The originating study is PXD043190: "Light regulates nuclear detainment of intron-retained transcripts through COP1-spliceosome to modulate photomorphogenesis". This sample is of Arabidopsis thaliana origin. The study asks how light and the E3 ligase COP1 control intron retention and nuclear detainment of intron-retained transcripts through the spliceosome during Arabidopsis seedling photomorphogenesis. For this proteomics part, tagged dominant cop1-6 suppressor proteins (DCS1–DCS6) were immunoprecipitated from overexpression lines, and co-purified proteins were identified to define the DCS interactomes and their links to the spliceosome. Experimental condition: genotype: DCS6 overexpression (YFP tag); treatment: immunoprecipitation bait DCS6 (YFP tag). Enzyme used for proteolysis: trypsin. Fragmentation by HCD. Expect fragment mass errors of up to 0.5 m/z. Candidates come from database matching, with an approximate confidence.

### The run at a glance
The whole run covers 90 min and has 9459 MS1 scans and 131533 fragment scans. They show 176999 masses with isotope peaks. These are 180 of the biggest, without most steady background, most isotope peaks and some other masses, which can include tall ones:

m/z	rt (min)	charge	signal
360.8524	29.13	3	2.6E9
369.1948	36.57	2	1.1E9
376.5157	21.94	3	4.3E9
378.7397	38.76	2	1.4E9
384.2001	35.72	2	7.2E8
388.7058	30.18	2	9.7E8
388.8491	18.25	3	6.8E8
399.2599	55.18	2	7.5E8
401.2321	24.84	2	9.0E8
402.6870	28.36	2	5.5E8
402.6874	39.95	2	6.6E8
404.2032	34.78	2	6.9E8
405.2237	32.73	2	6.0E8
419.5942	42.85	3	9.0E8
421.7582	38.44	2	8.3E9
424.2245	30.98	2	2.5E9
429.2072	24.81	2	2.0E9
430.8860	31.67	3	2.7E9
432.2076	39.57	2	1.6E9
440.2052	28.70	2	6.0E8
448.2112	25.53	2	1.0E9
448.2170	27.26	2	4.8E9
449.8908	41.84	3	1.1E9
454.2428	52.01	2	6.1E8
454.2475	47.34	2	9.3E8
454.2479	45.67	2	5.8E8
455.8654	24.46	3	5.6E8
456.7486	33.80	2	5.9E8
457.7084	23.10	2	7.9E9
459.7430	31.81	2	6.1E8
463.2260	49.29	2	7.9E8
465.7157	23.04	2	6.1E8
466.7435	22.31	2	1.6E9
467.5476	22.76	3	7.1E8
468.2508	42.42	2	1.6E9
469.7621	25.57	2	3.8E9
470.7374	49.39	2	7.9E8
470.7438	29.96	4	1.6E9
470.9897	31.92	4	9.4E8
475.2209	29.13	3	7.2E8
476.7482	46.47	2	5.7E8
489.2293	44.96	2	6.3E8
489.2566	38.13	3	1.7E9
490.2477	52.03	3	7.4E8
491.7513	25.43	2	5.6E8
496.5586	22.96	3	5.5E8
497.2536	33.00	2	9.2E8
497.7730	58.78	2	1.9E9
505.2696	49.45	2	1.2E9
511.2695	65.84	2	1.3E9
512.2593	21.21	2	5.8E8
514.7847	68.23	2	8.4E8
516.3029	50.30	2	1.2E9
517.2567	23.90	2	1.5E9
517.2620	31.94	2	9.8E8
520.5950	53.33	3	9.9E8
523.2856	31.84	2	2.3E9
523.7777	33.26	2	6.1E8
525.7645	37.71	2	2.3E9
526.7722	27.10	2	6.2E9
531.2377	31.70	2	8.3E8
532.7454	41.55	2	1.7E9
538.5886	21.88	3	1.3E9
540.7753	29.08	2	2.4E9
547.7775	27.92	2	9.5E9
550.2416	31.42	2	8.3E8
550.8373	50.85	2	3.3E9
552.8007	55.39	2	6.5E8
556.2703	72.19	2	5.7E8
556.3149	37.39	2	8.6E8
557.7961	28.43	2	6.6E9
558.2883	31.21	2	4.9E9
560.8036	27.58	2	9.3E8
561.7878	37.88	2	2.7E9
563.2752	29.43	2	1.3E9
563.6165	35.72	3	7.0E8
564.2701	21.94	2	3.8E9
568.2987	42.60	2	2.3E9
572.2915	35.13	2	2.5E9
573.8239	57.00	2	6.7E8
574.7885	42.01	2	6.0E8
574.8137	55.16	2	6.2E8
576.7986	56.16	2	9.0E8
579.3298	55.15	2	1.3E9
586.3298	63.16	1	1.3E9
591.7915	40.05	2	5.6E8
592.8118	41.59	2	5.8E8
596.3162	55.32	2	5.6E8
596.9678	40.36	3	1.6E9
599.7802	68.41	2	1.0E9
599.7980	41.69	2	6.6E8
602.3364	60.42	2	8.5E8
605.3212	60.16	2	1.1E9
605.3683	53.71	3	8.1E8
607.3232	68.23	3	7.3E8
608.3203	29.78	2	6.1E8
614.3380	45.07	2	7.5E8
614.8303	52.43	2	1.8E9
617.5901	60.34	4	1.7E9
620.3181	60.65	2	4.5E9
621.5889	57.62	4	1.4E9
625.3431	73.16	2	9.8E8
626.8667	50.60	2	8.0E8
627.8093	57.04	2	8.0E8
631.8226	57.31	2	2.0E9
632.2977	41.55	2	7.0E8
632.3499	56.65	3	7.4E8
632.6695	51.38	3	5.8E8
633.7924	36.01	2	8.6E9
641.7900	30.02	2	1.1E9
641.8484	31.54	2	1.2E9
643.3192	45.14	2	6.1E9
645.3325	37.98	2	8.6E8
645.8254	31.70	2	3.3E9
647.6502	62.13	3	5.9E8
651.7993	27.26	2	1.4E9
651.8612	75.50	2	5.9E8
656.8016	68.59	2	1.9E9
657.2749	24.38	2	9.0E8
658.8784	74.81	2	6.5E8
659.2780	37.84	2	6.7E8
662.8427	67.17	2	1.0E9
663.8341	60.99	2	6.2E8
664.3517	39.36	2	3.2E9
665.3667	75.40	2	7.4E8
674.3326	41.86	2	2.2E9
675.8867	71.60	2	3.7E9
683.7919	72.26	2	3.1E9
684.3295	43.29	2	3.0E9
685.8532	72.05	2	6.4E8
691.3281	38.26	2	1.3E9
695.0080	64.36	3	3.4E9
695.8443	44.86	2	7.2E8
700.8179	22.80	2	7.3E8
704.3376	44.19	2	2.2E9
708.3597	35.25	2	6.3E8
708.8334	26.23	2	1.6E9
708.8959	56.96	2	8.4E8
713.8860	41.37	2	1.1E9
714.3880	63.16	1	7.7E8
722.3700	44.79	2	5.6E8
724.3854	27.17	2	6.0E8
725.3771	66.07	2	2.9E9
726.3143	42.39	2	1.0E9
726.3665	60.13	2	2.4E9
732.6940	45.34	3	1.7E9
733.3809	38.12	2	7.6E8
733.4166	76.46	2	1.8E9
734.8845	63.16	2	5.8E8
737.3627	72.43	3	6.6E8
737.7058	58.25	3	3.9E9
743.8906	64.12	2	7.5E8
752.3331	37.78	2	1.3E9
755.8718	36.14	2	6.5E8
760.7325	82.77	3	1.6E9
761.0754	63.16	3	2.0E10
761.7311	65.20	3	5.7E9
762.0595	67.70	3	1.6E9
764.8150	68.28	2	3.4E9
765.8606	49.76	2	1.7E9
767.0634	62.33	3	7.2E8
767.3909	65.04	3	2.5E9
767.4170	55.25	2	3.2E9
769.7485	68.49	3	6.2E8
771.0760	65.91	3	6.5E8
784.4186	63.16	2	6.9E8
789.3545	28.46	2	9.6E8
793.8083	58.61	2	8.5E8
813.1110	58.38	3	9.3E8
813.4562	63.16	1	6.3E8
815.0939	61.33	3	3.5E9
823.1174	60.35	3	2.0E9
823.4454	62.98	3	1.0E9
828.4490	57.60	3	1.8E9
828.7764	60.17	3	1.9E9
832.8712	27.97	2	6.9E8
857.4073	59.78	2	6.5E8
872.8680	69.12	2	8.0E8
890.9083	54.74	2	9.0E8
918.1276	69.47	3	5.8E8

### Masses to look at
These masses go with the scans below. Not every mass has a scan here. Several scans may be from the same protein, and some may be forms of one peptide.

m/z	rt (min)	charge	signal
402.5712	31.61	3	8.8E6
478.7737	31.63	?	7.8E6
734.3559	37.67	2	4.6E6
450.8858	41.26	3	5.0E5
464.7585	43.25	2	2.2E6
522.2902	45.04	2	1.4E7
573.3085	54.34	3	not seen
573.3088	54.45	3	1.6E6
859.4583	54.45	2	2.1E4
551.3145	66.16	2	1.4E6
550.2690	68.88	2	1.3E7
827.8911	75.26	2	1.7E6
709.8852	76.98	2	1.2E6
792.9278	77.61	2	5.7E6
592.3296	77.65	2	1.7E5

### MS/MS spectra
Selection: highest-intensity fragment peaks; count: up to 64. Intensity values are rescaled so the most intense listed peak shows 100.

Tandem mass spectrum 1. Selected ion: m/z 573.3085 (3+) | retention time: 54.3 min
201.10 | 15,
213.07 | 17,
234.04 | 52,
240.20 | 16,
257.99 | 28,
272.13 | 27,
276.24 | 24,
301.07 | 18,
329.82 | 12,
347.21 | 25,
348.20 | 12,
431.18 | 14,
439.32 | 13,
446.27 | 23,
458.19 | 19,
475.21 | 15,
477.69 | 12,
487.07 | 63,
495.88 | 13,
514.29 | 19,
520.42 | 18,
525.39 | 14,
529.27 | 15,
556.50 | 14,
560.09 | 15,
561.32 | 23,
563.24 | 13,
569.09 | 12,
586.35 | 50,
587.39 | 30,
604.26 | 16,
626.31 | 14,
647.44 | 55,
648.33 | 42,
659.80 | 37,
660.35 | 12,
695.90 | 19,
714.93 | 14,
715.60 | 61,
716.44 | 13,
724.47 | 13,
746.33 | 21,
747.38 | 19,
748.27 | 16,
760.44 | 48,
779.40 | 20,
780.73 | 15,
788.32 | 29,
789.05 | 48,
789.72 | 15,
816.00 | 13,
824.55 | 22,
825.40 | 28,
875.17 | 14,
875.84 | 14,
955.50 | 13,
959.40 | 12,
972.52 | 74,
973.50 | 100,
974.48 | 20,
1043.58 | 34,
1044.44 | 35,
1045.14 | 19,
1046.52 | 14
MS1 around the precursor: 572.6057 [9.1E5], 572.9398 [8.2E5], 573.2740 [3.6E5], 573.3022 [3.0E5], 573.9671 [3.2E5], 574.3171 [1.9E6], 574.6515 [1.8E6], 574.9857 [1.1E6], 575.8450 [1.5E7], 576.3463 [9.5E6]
Annotation: 234.04 = y2 +SK, 347.21 = y3 +I, 446.27 = y4 +V, 647.44 = y6 +SN, 760.44 = y7 +L, 972.52 = y9 +PD, 487.07 = y9(2+), 1043.58 = y10 +A, 586.35 = y11(2+) +K, 659.80 = y12(2+) +F, 788.32 = y14(2+) +EQ, 272.13 = b3 +AAE, 746.33 = b7, 955.50 = y9-NH3, 529.27 = b5-H2O, 825.40 = b8-H2O
Peptide candidates:
- AAEQFKAPDLSNVISK	99%

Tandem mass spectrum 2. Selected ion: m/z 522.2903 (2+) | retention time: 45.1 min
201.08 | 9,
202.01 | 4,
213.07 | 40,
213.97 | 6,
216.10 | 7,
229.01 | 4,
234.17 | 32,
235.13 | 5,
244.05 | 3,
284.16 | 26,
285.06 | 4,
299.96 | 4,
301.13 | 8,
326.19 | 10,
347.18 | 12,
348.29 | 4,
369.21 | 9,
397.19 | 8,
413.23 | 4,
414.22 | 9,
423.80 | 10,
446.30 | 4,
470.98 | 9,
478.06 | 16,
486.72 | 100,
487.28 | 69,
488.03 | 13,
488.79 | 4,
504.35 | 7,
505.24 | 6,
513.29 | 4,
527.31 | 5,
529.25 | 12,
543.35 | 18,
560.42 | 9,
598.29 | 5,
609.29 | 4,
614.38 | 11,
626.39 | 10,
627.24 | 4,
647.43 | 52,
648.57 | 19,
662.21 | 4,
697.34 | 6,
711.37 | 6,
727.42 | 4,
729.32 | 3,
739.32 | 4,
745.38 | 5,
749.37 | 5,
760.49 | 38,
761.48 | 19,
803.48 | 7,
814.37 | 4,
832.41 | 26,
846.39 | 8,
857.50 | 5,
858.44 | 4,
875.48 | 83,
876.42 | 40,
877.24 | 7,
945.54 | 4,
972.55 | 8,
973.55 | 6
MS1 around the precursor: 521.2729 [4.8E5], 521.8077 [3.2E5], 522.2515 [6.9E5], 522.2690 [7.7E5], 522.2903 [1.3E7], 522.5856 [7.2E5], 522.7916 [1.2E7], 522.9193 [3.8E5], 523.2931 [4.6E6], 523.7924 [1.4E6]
Against scan 1, the neutral mass is about 674.34 Da lighter. The peaks in common include scan 1's y2, y3, y4, y6, y7, y9 and y9(2+).
Annotation: 234.17 = y2 +SK, 347.18 = y3 +I, 446.30 = y4 +V, 560.42 = y5 +N, 647.43 = y6 +S, 760.49 = y7 +L, 875.48 = y8 +D, 972.55 = y9 +P, 486.72 = y9(2+), 284.16 = b3 +APD, 397.19 = b4 +L, 598.29 = b6 +SN, 697.34 = b7 +V, 216.10 = y2-H2O, 543.35 = y5-NH3, 857.50 = y8-H2O, 369.21 = a4, 513.29 = precursor-H2O(2+), 648.57 = y6 13C, 761.48 = y7 13C, 876.42 = y8 13C, 973.55 = y9 13C
Peptide candidates:
- APDLSNVISK	99%

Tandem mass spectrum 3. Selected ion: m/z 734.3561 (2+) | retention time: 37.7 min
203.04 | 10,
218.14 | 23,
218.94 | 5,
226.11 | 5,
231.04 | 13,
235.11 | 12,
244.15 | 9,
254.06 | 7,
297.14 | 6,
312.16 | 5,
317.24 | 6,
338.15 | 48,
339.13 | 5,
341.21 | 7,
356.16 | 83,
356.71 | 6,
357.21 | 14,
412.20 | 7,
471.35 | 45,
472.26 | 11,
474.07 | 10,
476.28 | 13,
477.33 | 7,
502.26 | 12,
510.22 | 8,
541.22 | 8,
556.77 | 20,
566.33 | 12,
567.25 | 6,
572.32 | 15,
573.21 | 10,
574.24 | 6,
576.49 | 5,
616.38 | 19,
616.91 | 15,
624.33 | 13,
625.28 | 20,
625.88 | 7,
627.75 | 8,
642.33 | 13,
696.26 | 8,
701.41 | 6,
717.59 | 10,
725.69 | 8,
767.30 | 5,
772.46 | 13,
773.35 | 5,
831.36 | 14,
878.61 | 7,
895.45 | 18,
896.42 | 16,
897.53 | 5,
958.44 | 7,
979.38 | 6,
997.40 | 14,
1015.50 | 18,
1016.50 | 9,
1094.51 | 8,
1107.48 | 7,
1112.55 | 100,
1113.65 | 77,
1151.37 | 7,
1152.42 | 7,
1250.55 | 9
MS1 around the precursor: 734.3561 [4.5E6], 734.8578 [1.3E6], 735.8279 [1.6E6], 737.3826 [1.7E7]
Annotation: 218.14 = y2 +AK, 317.24 = y3 +V, 471.35 = y5 +PG, 572.32 = y6 +T, 701.41 = y7 +E, 772.46 = y8 +A, 958.44 = y9 +W, 1015.50 = y10 +G, 1112.55 = y11 +P, 556.77 = y11(2+), 625.28 = y12(2+) +H, 356.16 = b3 +SMH, 510.22 = b5 +PG, 696.26 = b6 +W, 767.30 = b7 +A, 997.40 = b9 +ET, 1151.37 = b11 +PG, 1250.55 = b12 +V, 616.38 = y12-H2O(2+), 338.15 = b3-H2O, 979.38 = b9-H2O, 472.26 = y5 13C, 773.35 = y8 13C, 1016.50 = y10 13C, 1113.65 = y11 13C
Peptide candidates:
- SMHPGWAETPGVAK	99%

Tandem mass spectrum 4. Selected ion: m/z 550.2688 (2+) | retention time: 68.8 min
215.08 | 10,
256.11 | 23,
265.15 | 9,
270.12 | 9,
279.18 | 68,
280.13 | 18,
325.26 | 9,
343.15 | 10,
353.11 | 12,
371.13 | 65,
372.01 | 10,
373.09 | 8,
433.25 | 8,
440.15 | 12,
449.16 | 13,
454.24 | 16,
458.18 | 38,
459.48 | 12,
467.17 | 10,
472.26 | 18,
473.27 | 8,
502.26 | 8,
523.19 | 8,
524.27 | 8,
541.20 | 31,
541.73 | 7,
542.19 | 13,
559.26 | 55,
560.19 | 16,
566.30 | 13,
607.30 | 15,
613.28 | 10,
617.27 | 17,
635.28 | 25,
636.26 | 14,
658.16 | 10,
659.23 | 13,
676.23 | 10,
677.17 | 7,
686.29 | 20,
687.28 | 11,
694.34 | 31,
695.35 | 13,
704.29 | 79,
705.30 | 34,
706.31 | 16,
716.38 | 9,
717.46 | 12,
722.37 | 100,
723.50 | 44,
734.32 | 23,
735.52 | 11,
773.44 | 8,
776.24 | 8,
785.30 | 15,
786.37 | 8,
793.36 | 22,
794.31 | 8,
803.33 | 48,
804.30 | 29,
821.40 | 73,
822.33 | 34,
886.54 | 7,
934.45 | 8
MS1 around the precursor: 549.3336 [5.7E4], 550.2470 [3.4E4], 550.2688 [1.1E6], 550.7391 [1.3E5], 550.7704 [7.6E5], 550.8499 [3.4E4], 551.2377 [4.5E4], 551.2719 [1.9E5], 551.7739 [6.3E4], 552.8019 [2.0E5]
Annotation: 279.18 = y2 +IF, 256.11 = b3 +SPA, 343.15 = b4 +S, 458.18 = b5 +D, 559.26 = b6 +T, 722.37 = b7 +Y, 821.40 = b8 +V, 934.45 = b9 +I, 523.19 = y4-H2O, 524.27 = y4-NH3, 440.15 = b5-H2O, 704.29 = b7-H2O, 803.33 = b8-H2O, 793.36 = a8, 560.19 = b6 13C, 705.30 = b7-H2O 13C, 723.50 = b7 13C, 804.30 = b8-H2O 13C, 822.33 = b8 13C
Peptide candidates:
- SPASDTYVIF	99%

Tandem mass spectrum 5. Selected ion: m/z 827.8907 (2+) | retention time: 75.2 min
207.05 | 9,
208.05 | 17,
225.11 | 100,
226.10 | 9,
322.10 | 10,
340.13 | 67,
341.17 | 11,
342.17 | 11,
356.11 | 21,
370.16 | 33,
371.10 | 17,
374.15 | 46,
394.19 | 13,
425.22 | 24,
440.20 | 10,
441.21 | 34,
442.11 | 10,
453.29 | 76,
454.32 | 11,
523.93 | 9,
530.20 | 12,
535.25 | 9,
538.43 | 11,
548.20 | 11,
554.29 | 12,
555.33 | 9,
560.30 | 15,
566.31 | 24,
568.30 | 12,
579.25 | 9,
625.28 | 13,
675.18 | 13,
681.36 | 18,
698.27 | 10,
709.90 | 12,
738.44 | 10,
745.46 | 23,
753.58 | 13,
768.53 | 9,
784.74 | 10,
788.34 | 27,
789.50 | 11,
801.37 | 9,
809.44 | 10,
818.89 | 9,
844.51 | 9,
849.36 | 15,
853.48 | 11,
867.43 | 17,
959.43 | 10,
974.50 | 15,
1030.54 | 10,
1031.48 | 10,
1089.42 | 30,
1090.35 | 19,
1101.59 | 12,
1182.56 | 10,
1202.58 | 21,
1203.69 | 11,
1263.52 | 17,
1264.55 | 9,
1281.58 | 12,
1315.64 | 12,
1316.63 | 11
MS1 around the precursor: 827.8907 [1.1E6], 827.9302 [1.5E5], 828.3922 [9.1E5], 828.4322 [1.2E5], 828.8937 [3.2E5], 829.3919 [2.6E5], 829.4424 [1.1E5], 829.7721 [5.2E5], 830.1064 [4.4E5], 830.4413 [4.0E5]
Annotation: 374.15 = y3 +HSM, 560.30 = y5 +SV, 675.18 = y6 +D, 788.34 = y7 +I, 974.50 = y9 +SV, 1089.42 = y10 +D, 1202.58 = y11 +I, 1315.64 = y12 +L, 225.11 = b2 +SH, 340.13 = b3 +D, 453.29 = b4 +L, 566.31 = b5 +I, 681.36 = b6 +D, 867.43 = b8 +SV, 1182.56 = b11 +IDS, 1281.58 = b12 +V, 356.11 = y3-H2O, 207.05 = b2-H2O, 322.10 = b3-H2O, 849.36 = b8-H2O, 425.22 = a4, 818.89 = precursor-H2O(2+), 454.32 = b4 13C, 789.50 = y7 13C, 1090.35 = y10 13C, 1203.69 = y11 13C, 1316.63 = y12 13C
Peptide candidates:
- SHDLIDSVIDSVHSM	99%

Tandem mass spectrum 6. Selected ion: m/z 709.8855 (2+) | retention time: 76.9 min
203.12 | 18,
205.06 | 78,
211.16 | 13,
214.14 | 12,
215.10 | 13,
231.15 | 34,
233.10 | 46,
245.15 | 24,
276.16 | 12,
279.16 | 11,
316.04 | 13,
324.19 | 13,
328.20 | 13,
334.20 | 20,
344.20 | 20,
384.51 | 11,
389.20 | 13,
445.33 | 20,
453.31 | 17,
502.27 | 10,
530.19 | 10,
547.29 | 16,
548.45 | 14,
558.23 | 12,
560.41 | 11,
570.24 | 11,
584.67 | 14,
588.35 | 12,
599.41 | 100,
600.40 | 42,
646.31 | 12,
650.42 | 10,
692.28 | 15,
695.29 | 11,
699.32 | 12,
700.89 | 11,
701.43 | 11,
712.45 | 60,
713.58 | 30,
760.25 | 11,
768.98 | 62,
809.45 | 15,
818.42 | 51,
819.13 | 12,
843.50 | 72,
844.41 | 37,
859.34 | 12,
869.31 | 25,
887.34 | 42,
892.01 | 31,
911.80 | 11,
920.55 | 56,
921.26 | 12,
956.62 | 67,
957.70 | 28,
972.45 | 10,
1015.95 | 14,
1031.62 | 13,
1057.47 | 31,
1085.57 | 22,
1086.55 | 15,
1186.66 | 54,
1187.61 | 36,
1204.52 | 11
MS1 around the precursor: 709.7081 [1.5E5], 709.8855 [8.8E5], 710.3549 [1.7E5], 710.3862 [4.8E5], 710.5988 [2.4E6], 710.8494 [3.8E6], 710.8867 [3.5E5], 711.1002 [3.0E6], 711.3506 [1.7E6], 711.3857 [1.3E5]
Annotation: 276.16 = y2 +EK, 389.20 = y3 +L, 502.27 = y4 +L, 599.41 = y5 +P, 712.45 = y6 +L, 843.50 = y7 +M, 956.62 = y8 +L, 1085.57 = y9 +E, 1186.66 = y10 +T, 233.10 = b2 +TM, 334.20 = b3 +T, 215.10 = b2-H2O, 316.04 = b3-H2O, 558.23 = b5-H2O, 205.06 = a2, 700.89 = precursor-H2O(2+), 600.40 = y5 13C, 713.58 = y6 13C, 844.41 = y7 13C, 957.70 = y8 13C, 1086.55 = y9 13C, 1187.61 = y10 13C
Peptide candidates:
- TMTELMLPLLEK	99%

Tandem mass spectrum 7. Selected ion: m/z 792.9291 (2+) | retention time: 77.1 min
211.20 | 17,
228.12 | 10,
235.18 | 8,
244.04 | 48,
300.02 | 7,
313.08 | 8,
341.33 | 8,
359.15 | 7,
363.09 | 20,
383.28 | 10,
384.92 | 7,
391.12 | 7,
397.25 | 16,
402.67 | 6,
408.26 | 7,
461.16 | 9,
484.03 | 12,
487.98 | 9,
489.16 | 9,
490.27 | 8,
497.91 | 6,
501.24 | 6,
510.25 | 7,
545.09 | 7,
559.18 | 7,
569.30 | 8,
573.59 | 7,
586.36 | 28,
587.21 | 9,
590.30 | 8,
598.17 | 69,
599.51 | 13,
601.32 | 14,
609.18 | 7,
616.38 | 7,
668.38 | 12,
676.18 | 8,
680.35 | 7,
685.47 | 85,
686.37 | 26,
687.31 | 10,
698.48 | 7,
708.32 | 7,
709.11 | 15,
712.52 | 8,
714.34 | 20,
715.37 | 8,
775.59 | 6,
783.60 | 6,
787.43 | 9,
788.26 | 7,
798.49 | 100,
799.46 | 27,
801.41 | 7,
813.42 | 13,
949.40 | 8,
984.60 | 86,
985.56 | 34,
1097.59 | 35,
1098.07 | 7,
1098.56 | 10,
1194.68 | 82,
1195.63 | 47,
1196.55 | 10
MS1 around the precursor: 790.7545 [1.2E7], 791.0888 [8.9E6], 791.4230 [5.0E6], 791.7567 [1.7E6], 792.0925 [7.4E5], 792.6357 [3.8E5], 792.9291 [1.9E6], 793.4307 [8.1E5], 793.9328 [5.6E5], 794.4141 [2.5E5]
Annotation: 501.24 = y4, 685.47 = y6 +SP, 798.49 = y7 +L, 984.60 = y8 +W, 1097.59 = y9 +L, 1194.68 = y10 +P, 244.04 = b3 +AGD, 391.12 = b4 +F, 601.32 = b6 +PL, 787.43 = b7 +W, 668.38 = y6-NH3, 363.09 = a4, 598.17 = y10(2+) or y5, 686.37 = y6 13C, 799.46 = y7 13C, 985.56 = y8 13C, 1195.63 = y10 13C
Peptide candidates:
- AGDFPLWLSPVQVR	99%

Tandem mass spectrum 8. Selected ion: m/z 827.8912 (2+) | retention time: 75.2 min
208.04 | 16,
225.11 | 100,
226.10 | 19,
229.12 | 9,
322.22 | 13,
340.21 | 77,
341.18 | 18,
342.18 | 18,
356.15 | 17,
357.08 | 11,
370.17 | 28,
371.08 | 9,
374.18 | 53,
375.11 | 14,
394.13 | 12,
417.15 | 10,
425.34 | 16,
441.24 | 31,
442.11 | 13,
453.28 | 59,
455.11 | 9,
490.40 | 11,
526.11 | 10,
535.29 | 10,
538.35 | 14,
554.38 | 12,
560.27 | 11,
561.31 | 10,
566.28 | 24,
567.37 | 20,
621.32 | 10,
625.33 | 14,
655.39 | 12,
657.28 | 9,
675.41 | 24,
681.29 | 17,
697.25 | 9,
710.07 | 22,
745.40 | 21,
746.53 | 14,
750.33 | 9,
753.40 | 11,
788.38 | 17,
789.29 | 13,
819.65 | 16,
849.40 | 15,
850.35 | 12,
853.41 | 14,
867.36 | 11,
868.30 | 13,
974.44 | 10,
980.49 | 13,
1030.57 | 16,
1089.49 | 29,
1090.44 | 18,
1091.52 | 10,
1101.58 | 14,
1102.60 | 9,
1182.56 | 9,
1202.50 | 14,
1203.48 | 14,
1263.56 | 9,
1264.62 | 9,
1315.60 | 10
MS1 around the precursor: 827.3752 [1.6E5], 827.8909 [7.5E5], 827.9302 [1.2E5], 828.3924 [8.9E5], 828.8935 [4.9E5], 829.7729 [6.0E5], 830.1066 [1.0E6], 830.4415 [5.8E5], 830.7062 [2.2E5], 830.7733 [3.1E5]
Same precursor as scan 5 and at about the same time. The peaks in common include scan 5's y3, y5, y6, y7, y9, y10, y11 and y12.
Annotation: 374.18 = y3 +HSM, 560.27 = y5 +SV, 675.41 = y6 +D, 788.38 = y7 +I, 974.44 = y9 +SV, 1089.49 = y10 +D, 1202.50 = y11 +I, 1315.60 = y12 +L, 225.11 = b2 +SH, 340.21 = b3 +D, 453.28 = b4 +L, 566.28 = b5 +I, 681.29 = b6 +D, 867.36 = b8 +SV, 980.49 = b9 +I, 1182.56 = b11 +DS, 710.07 = b13(2+) +VH, 356.15 = y3-H2O, 657.28 = y6-H2O, 322.22 = b3-H2O, 750.33 = b7-H2O, 849.40 = b8-H2O, 1263.56 = b12-H2O, 538.35 = a5, 375.11 = y3 13C, 1090.44 = y10 13C
Peptide candidates:
- SHDLIDSVIDSVHSM	99%

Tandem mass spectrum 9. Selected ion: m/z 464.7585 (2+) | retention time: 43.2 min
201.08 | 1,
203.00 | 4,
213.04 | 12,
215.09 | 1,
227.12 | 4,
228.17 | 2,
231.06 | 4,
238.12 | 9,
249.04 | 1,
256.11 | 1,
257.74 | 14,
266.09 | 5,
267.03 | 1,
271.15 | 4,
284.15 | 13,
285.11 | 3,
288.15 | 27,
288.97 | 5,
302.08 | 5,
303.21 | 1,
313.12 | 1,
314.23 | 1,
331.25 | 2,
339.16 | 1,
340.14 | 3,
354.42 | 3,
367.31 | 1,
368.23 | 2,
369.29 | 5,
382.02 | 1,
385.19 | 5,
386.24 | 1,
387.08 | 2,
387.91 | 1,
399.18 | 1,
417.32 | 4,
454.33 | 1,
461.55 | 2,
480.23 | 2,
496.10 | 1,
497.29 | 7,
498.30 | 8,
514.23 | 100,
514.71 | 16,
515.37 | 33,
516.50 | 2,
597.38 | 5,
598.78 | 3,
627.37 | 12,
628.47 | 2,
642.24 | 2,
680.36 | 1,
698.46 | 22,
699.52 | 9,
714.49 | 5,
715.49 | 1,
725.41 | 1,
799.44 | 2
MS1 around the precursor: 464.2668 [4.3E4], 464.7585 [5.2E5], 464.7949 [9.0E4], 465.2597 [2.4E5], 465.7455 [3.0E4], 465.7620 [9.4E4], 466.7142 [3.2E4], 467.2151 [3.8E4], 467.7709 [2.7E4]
Annotation: 514.23 = y4, 257.74 = y4(2+), 627.37 = y5 +I, 203.00 = b2 +MA, 302.08 = b3 +V, 266.09 = y2-H2O, 284.15 = y2 or b3-H2O, 628.47 = y5 13C
Peptide candidates:
- MAVIVMHK	98%

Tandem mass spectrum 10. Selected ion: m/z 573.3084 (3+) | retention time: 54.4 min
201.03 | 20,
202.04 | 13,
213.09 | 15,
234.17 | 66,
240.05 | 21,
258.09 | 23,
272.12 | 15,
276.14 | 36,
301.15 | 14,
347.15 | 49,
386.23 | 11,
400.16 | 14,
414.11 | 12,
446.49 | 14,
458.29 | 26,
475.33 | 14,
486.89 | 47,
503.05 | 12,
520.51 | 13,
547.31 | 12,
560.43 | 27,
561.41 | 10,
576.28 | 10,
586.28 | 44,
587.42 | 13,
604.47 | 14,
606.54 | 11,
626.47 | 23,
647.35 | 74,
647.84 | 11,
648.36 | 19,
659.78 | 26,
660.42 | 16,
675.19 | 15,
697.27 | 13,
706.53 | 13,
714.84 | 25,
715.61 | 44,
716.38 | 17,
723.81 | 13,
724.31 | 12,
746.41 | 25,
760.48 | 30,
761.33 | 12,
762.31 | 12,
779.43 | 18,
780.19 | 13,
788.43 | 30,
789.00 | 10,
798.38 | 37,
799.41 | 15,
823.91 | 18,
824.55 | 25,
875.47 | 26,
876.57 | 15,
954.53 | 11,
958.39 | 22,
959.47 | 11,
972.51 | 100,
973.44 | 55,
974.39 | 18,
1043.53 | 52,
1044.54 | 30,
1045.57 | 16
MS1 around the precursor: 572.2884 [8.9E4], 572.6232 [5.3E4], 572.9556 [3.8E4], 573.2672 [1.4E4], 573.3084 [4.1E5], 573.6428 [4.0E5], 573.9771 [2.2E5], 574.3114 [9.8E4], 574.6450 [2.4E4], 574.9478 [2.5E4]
Same precursor as scan 1 and at about the same time. Recurring here: that scan's y6, y7, y9, y9(2+), y10, y11(2+), y12(2+) and y14(2+).
Annotation: 234.17 = y2 +SK, 347.15 = y3 +I, 560.43 = y5 +NV, 647.35 = y6 +S, 760.48 = y7 +L, 875.47 = y8 +D, 972.51 = y9 +P, 486.89 = y9(2+), 1043.53 = y10 +A, 586.28 = y11(2+) +K, 659.78 = y12(2+) +F, 723.81 = y13(2+) +Q, 788.43 = y14(2+) +E, 823.91 = y15(2+) +A, 272.12 = b3 +AAE, 400.16 = b4 +Q, 547.31 = b5 +F, 746.41 = b7 +KA, 958.39 = b9 +PD, 561.41 = y5 13C, 761.33 = y7 13C, 876.57 = y8 13C, 959.47 = b9 13C, 973.44 = y9 13C, 1044.54 = y10 13C
Peptide candidates:
- AAEQFKAPDLSNVISK	99%

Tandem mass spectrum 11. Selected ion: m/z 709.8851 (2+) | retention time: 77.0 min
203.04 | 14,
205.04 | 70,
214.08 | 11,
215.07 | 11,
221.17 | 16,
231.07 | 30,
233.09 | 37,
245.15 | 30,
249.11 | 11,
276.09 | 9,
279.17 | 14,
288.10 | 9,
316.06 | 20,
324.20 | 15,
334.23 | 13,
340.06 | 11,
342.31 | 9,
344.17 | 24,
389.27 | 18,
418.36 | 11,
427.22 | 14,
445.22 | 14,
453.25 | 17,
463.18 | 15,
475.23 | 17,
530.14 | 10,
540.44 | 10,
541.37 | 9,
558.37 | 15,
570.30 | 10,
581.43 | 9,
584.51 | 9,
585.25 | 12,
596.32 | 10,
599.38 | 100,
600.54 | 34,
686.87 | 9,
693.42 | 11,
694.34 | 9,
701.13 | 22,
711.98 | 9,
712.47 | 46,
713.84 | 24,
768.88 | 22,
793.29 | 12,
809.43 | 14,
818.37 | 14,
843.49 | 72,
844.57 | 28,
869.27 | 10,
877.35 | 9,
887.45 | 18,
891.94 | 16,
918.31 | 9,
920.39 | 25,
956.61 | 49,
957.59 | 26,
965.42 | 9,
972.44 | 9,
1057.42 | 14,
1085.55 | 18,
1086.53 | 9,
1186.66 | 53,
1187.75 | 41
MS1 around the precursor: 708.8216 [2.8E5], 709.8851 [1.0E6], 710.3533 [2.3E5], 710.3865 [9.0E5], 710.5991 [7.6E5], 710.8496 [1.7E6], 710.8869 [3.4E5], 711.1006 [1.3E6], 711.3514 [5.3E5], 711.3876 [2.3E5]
Same precursor as scan 6 and at about the same time. The peaks in common include that scan's y2, y3, y5, y6, y7, y8, y9 and y10.
Annotation: 276.09 = y2 +EK, 389.27 = y3 +L, 599.38 = y5 +PL, 712.47 = y6 +L, 843.49 = y7 +M, 956.61 = y8 +L, 1085.55 = y9 +E, 1186.66 = y10 +T, 233.09 = b2 +TM, 334.23 = b3 +T, 463.18 = b4 +E, 215.07 = b2-H2O, 316.06 = b3-H2O, 445.22 = b4-H2O, 205.04 = a2, 701.13 = precursor-H2O(2+), 600.54 = y5 13C, 844.57 = y7 13C, 957.59 = y8 13C, 1086.53 = y9 13C, 1187.75 = y10 13C
Peptide candidates:
- TMTELMLPLLEK	99%

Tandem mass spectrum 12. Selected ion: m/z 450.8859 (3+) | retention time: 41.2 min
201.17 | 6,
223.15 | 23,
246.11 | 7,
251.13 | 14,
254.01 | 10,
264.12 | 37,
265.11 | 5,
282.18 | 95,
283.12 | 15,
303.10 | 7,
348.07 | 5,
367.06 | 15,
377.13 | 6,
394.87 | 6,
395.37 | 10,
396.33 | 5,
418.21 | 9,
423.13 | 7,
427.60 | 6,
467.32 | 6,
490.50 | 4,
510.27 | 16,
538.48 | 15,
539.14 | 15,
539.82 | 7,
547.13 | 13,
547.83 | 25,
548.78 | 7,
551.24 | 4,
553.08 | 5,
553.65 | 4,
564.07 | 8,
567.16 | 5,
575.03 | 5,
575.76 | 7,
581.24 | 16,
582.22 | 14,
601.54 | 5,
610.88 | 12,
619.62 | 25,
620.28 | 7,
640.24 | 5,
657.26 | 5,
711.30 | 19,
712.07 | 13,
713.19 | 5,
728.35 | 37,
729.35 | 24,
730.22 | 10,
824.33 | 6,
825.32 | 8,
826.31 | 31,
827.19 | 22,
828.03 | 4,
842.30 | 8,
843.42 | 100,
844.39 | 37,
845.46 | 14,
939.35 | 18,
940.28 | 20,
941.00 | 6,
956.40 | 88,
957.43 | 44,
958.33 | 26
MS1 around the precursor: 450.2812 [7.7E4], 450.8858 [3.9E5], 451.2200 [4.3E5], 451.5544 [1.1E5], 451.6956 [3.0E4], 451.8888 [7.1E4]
Annotation: 418.21 = y3 +REN, 581.24 = y4 +Y, 728.35 = y5 +F, 843.42 = y6 +D, 956.40 = y7 +L, 547.13 = y8(2+) +H, 575.76 = y9(2+) +G, 619.62 = y10(2+) +S, 201.17 = b2 +IS, 395.37 = b4 +GH, 467.32 = b8(2+), 711.30 = y5-NH3, 538.48 = y8-H2O(2+), 844.39 = y6 13C, 957.43 = y7 13C
Peptide candidates:
- ISGHLDFYREN	99%

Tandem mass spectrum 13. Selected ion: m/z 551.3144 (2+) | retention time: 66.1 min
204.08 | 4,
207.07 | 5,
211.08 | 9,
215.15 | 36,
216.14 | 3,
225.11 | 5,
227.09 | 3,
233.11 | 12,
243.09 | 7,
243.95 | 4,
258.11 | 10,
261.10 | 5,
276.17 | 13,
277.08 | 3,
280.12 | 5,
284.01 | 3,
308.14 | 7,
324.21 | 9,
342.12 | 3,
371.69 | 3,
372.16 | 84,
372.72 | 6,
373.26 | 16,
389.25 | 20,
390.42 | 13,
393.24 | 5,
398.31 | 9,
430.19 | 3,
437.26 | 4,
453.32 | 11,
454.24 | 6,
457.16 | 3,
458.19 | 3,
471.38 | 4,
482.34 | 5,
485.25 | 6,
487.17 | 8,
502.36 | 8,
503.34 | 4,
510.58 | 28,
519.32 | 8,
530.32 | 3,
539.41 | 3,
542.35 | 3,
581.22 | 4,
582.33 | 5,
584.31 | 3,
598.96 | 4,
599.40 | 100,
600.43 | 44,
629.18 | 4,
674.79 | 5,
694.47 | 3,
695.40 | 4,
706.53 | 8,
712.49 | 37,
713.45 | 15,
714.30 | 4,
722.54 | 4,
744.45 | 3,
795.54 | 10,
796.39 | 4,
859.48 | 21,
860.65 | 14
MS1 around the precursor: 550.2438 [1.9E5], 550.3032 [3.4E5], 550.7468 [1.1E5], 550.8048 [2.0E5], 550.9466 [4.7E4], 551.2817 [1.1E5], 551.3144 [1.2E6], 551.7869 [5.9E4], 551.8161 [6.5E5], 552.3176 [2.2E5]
Compared with scan 11, the neutral mass is about 317.14 Da lighter. Shared peaks include that scan's y2, y3, y5 and y6.
Annotation: 276.17 = y2 +EK, 389.25 = y3 +L, 502.36 = y4 +L, 599.40 = y5 +P, 712.49 = y6 +L, 859.48 = y7 +M[+15.9949], 243.09 = b2 +EL, 713.45 = b6, 258.11 = y2-H2O, 694.47 = y6-H2O, 225.11 = b2-H2O, 372.16 = b3-H2O, 215.15 = a2, 600.43 = y5 13C, 714.30 = b6 13C, 860.65 = y7 13C
Peptide candidates:
- ELM[+15.9949]LPLLEK	99%

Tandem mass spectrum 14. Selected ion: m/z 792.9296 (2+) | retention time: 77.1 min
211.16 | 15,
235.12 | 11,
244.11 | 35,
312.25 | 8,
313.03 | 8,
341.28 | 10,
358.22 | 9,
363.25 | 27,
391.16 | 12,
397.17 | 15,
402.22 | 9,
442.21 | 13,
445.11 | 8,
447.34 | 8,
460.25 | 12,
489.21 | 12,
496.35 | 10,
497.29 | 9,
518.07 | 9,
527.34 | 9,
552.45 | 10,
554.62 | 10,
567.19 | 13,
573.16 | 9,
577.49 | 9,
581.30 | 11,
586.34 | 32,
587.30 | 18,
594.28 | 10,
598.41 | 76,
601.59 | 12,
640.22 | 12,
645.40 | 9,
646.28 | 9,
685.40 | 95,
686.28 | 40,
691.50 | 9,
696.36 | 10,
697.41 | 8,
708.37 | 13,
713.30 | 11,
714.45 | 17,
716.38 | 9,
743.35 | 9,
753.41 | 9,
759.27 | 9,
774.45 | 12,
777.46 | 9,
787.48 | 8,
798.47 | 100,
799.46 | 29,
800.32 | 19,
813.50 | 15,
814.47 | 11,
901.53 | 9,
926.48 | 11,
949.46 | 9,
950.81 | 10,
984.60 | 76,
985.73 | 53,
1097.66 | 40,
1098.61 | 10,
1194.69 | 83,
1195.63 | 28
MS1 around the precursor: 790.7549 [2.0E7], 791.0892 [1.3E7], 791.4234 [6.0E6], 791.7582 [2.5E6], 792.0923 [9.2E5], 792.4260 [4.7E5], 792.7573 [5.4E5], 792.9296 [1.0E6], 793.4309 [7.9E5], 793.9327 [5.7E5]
Same precursor as scan 7 and at about the same time. Recurring here: that scan's b3, b4, b7, y6, y7, y8, y9 and y10.
Annotation: 402.22 = y3 +QVR, 598.41 = y5 +PV, 685.40 = y6 +S, 798.47 = y7 +L, 984.60 = y8 +W, 1097.66 = y9 +L, 1194.69 = y10 +P, 244.11 = b3 +AGD, 391.16 = b4 +F, 787.48 = b7 +PLW, 363.25 = a4, 460.25 = a5, 686.28 = y6 13C, 799.46 = y7 13C, 985.73 = y8 13C, 1098.61 = y9 13C, 1195.63 = y10 13C
Peptide candidates:
- AGDFPLWLSPVQVR	99%

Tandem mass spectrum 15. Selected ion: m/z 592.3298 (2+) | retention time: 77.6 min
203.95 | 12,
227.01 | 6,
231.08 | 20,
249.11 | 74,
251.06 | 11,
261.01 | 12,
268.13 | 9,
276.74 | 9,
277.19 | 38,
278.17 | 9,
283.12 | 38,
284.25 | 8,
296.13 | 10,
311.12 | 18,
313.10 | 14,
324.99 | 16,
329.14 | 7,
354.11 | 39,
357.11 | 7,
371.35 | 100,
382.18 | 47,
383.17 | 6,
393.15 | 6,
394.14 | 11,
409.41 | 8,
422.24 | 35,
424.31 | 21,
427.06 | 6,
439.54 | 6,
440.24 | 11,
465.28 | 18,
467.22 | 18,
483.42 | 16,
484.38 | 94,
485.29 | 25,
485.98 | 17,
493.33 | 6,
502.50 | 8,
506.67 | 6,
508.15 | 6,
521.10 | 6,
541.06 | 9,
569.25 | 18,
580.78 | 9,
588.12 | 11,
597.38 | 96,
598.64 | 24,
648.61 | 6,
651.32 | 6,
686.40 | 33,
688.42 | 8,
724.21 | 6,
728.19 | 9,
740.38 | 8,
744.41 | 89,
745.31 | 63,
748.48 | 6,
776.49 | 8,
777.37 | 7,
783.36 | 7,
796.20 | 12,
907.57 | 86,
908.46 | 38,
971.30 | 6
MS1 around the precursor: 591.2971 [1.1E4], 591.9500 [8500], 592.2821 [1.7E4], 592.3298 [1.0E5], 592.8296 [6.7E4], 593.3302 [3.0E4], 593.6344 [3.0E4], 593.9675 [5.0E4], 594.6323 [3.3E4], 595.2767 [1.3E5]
Annotation: 371.35 = y3 +PVR, 484.38 = y4 +L, 597.38 = y5 +L, 744.41 = y6 +F, 907.57 = y7 +Y, 277.19 = b2 +EF, 440.24 = b3 +Y, 422.24 = b3-H2O, 569.25 = b4-H2O, 249.11 = a2, 485.29 = y4 13C, 908.46 = y7 13C
Peptide candidates:
- EFYFLLPVR	98%

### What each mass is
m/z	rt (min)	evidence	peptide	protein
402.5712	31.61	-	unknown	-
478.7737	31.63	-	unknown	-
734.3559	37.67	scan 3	SMHPGWAETPGVAK	NAD(P)-binding Rossmann-fold superfamily protein (Q9SZ91)
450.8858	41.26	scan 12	ISGHLDFYREN	EMB2761
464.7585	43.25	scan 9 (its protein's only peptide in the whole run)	MAVIVMHK	DNA-directed RNA polymerase (A0A7G2E8K7) (rests on one peptide)
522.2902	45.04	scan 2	APDLSNVISK	At3g12390
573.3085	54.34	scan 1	AAEQFKAPDLSNVISK	At3g12390
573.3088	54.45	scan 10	AAEQFKAPDLSNVISK	At3g12390
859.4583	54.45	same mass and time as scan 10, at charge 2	AAEQFKAPDLSNVISK	At3g12390
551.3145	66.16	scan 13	ELM[+15.9949]LPLLEK	NAD(P)-binding Rossmann-fold superfamily protein (Q9SZ91)
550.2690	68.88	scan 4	SPASDTYVIF	At3g12390 (or a close relative)
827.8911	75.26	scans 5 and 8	SHDLIDSVIDSVHSM	NAD(P)-binding Rossmann-fold superfamily protein (Q9SZ91)
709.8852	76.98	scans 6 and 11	TMTELMLPLLEK	NAD(P)-binding Rossmann-fold superfamily protein (Q9SZ91)
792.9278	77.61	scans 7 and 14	AGDFPLWLSPVQVR	EMB2761
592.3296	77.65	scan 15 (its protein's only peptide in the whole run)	EFYFLLPVR	FHA2 (rests on one peptide)

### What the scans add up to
- Scans 1, 2, 4 and 10: 3 peptides of Nascent polypeptide-associated complex subunit alpha-like protein 1 (At3g12390, Q9LHG9). These scans cover residues 104-113 and 129-144 of its 203 residues. 1 of the peptides could also come from a close relative.
- Scans 3, 5, 6, 8, 11 and 13: 4 peptides of NAD(P)-binding Rossmann-fold superfamily protein (At4g09750, Q9SZ91). These scans cover residues 157-168, 232-245 and 303-317 of its 322 residues.
- Scans 7, 12 and 14: 2 peptides of Threonine--tRNA ligase, chloroplastic/mitochondrial 2 (EMB2761, F4IFC5). These scans cover residues 318-328 and 543-556 of its 650 residues.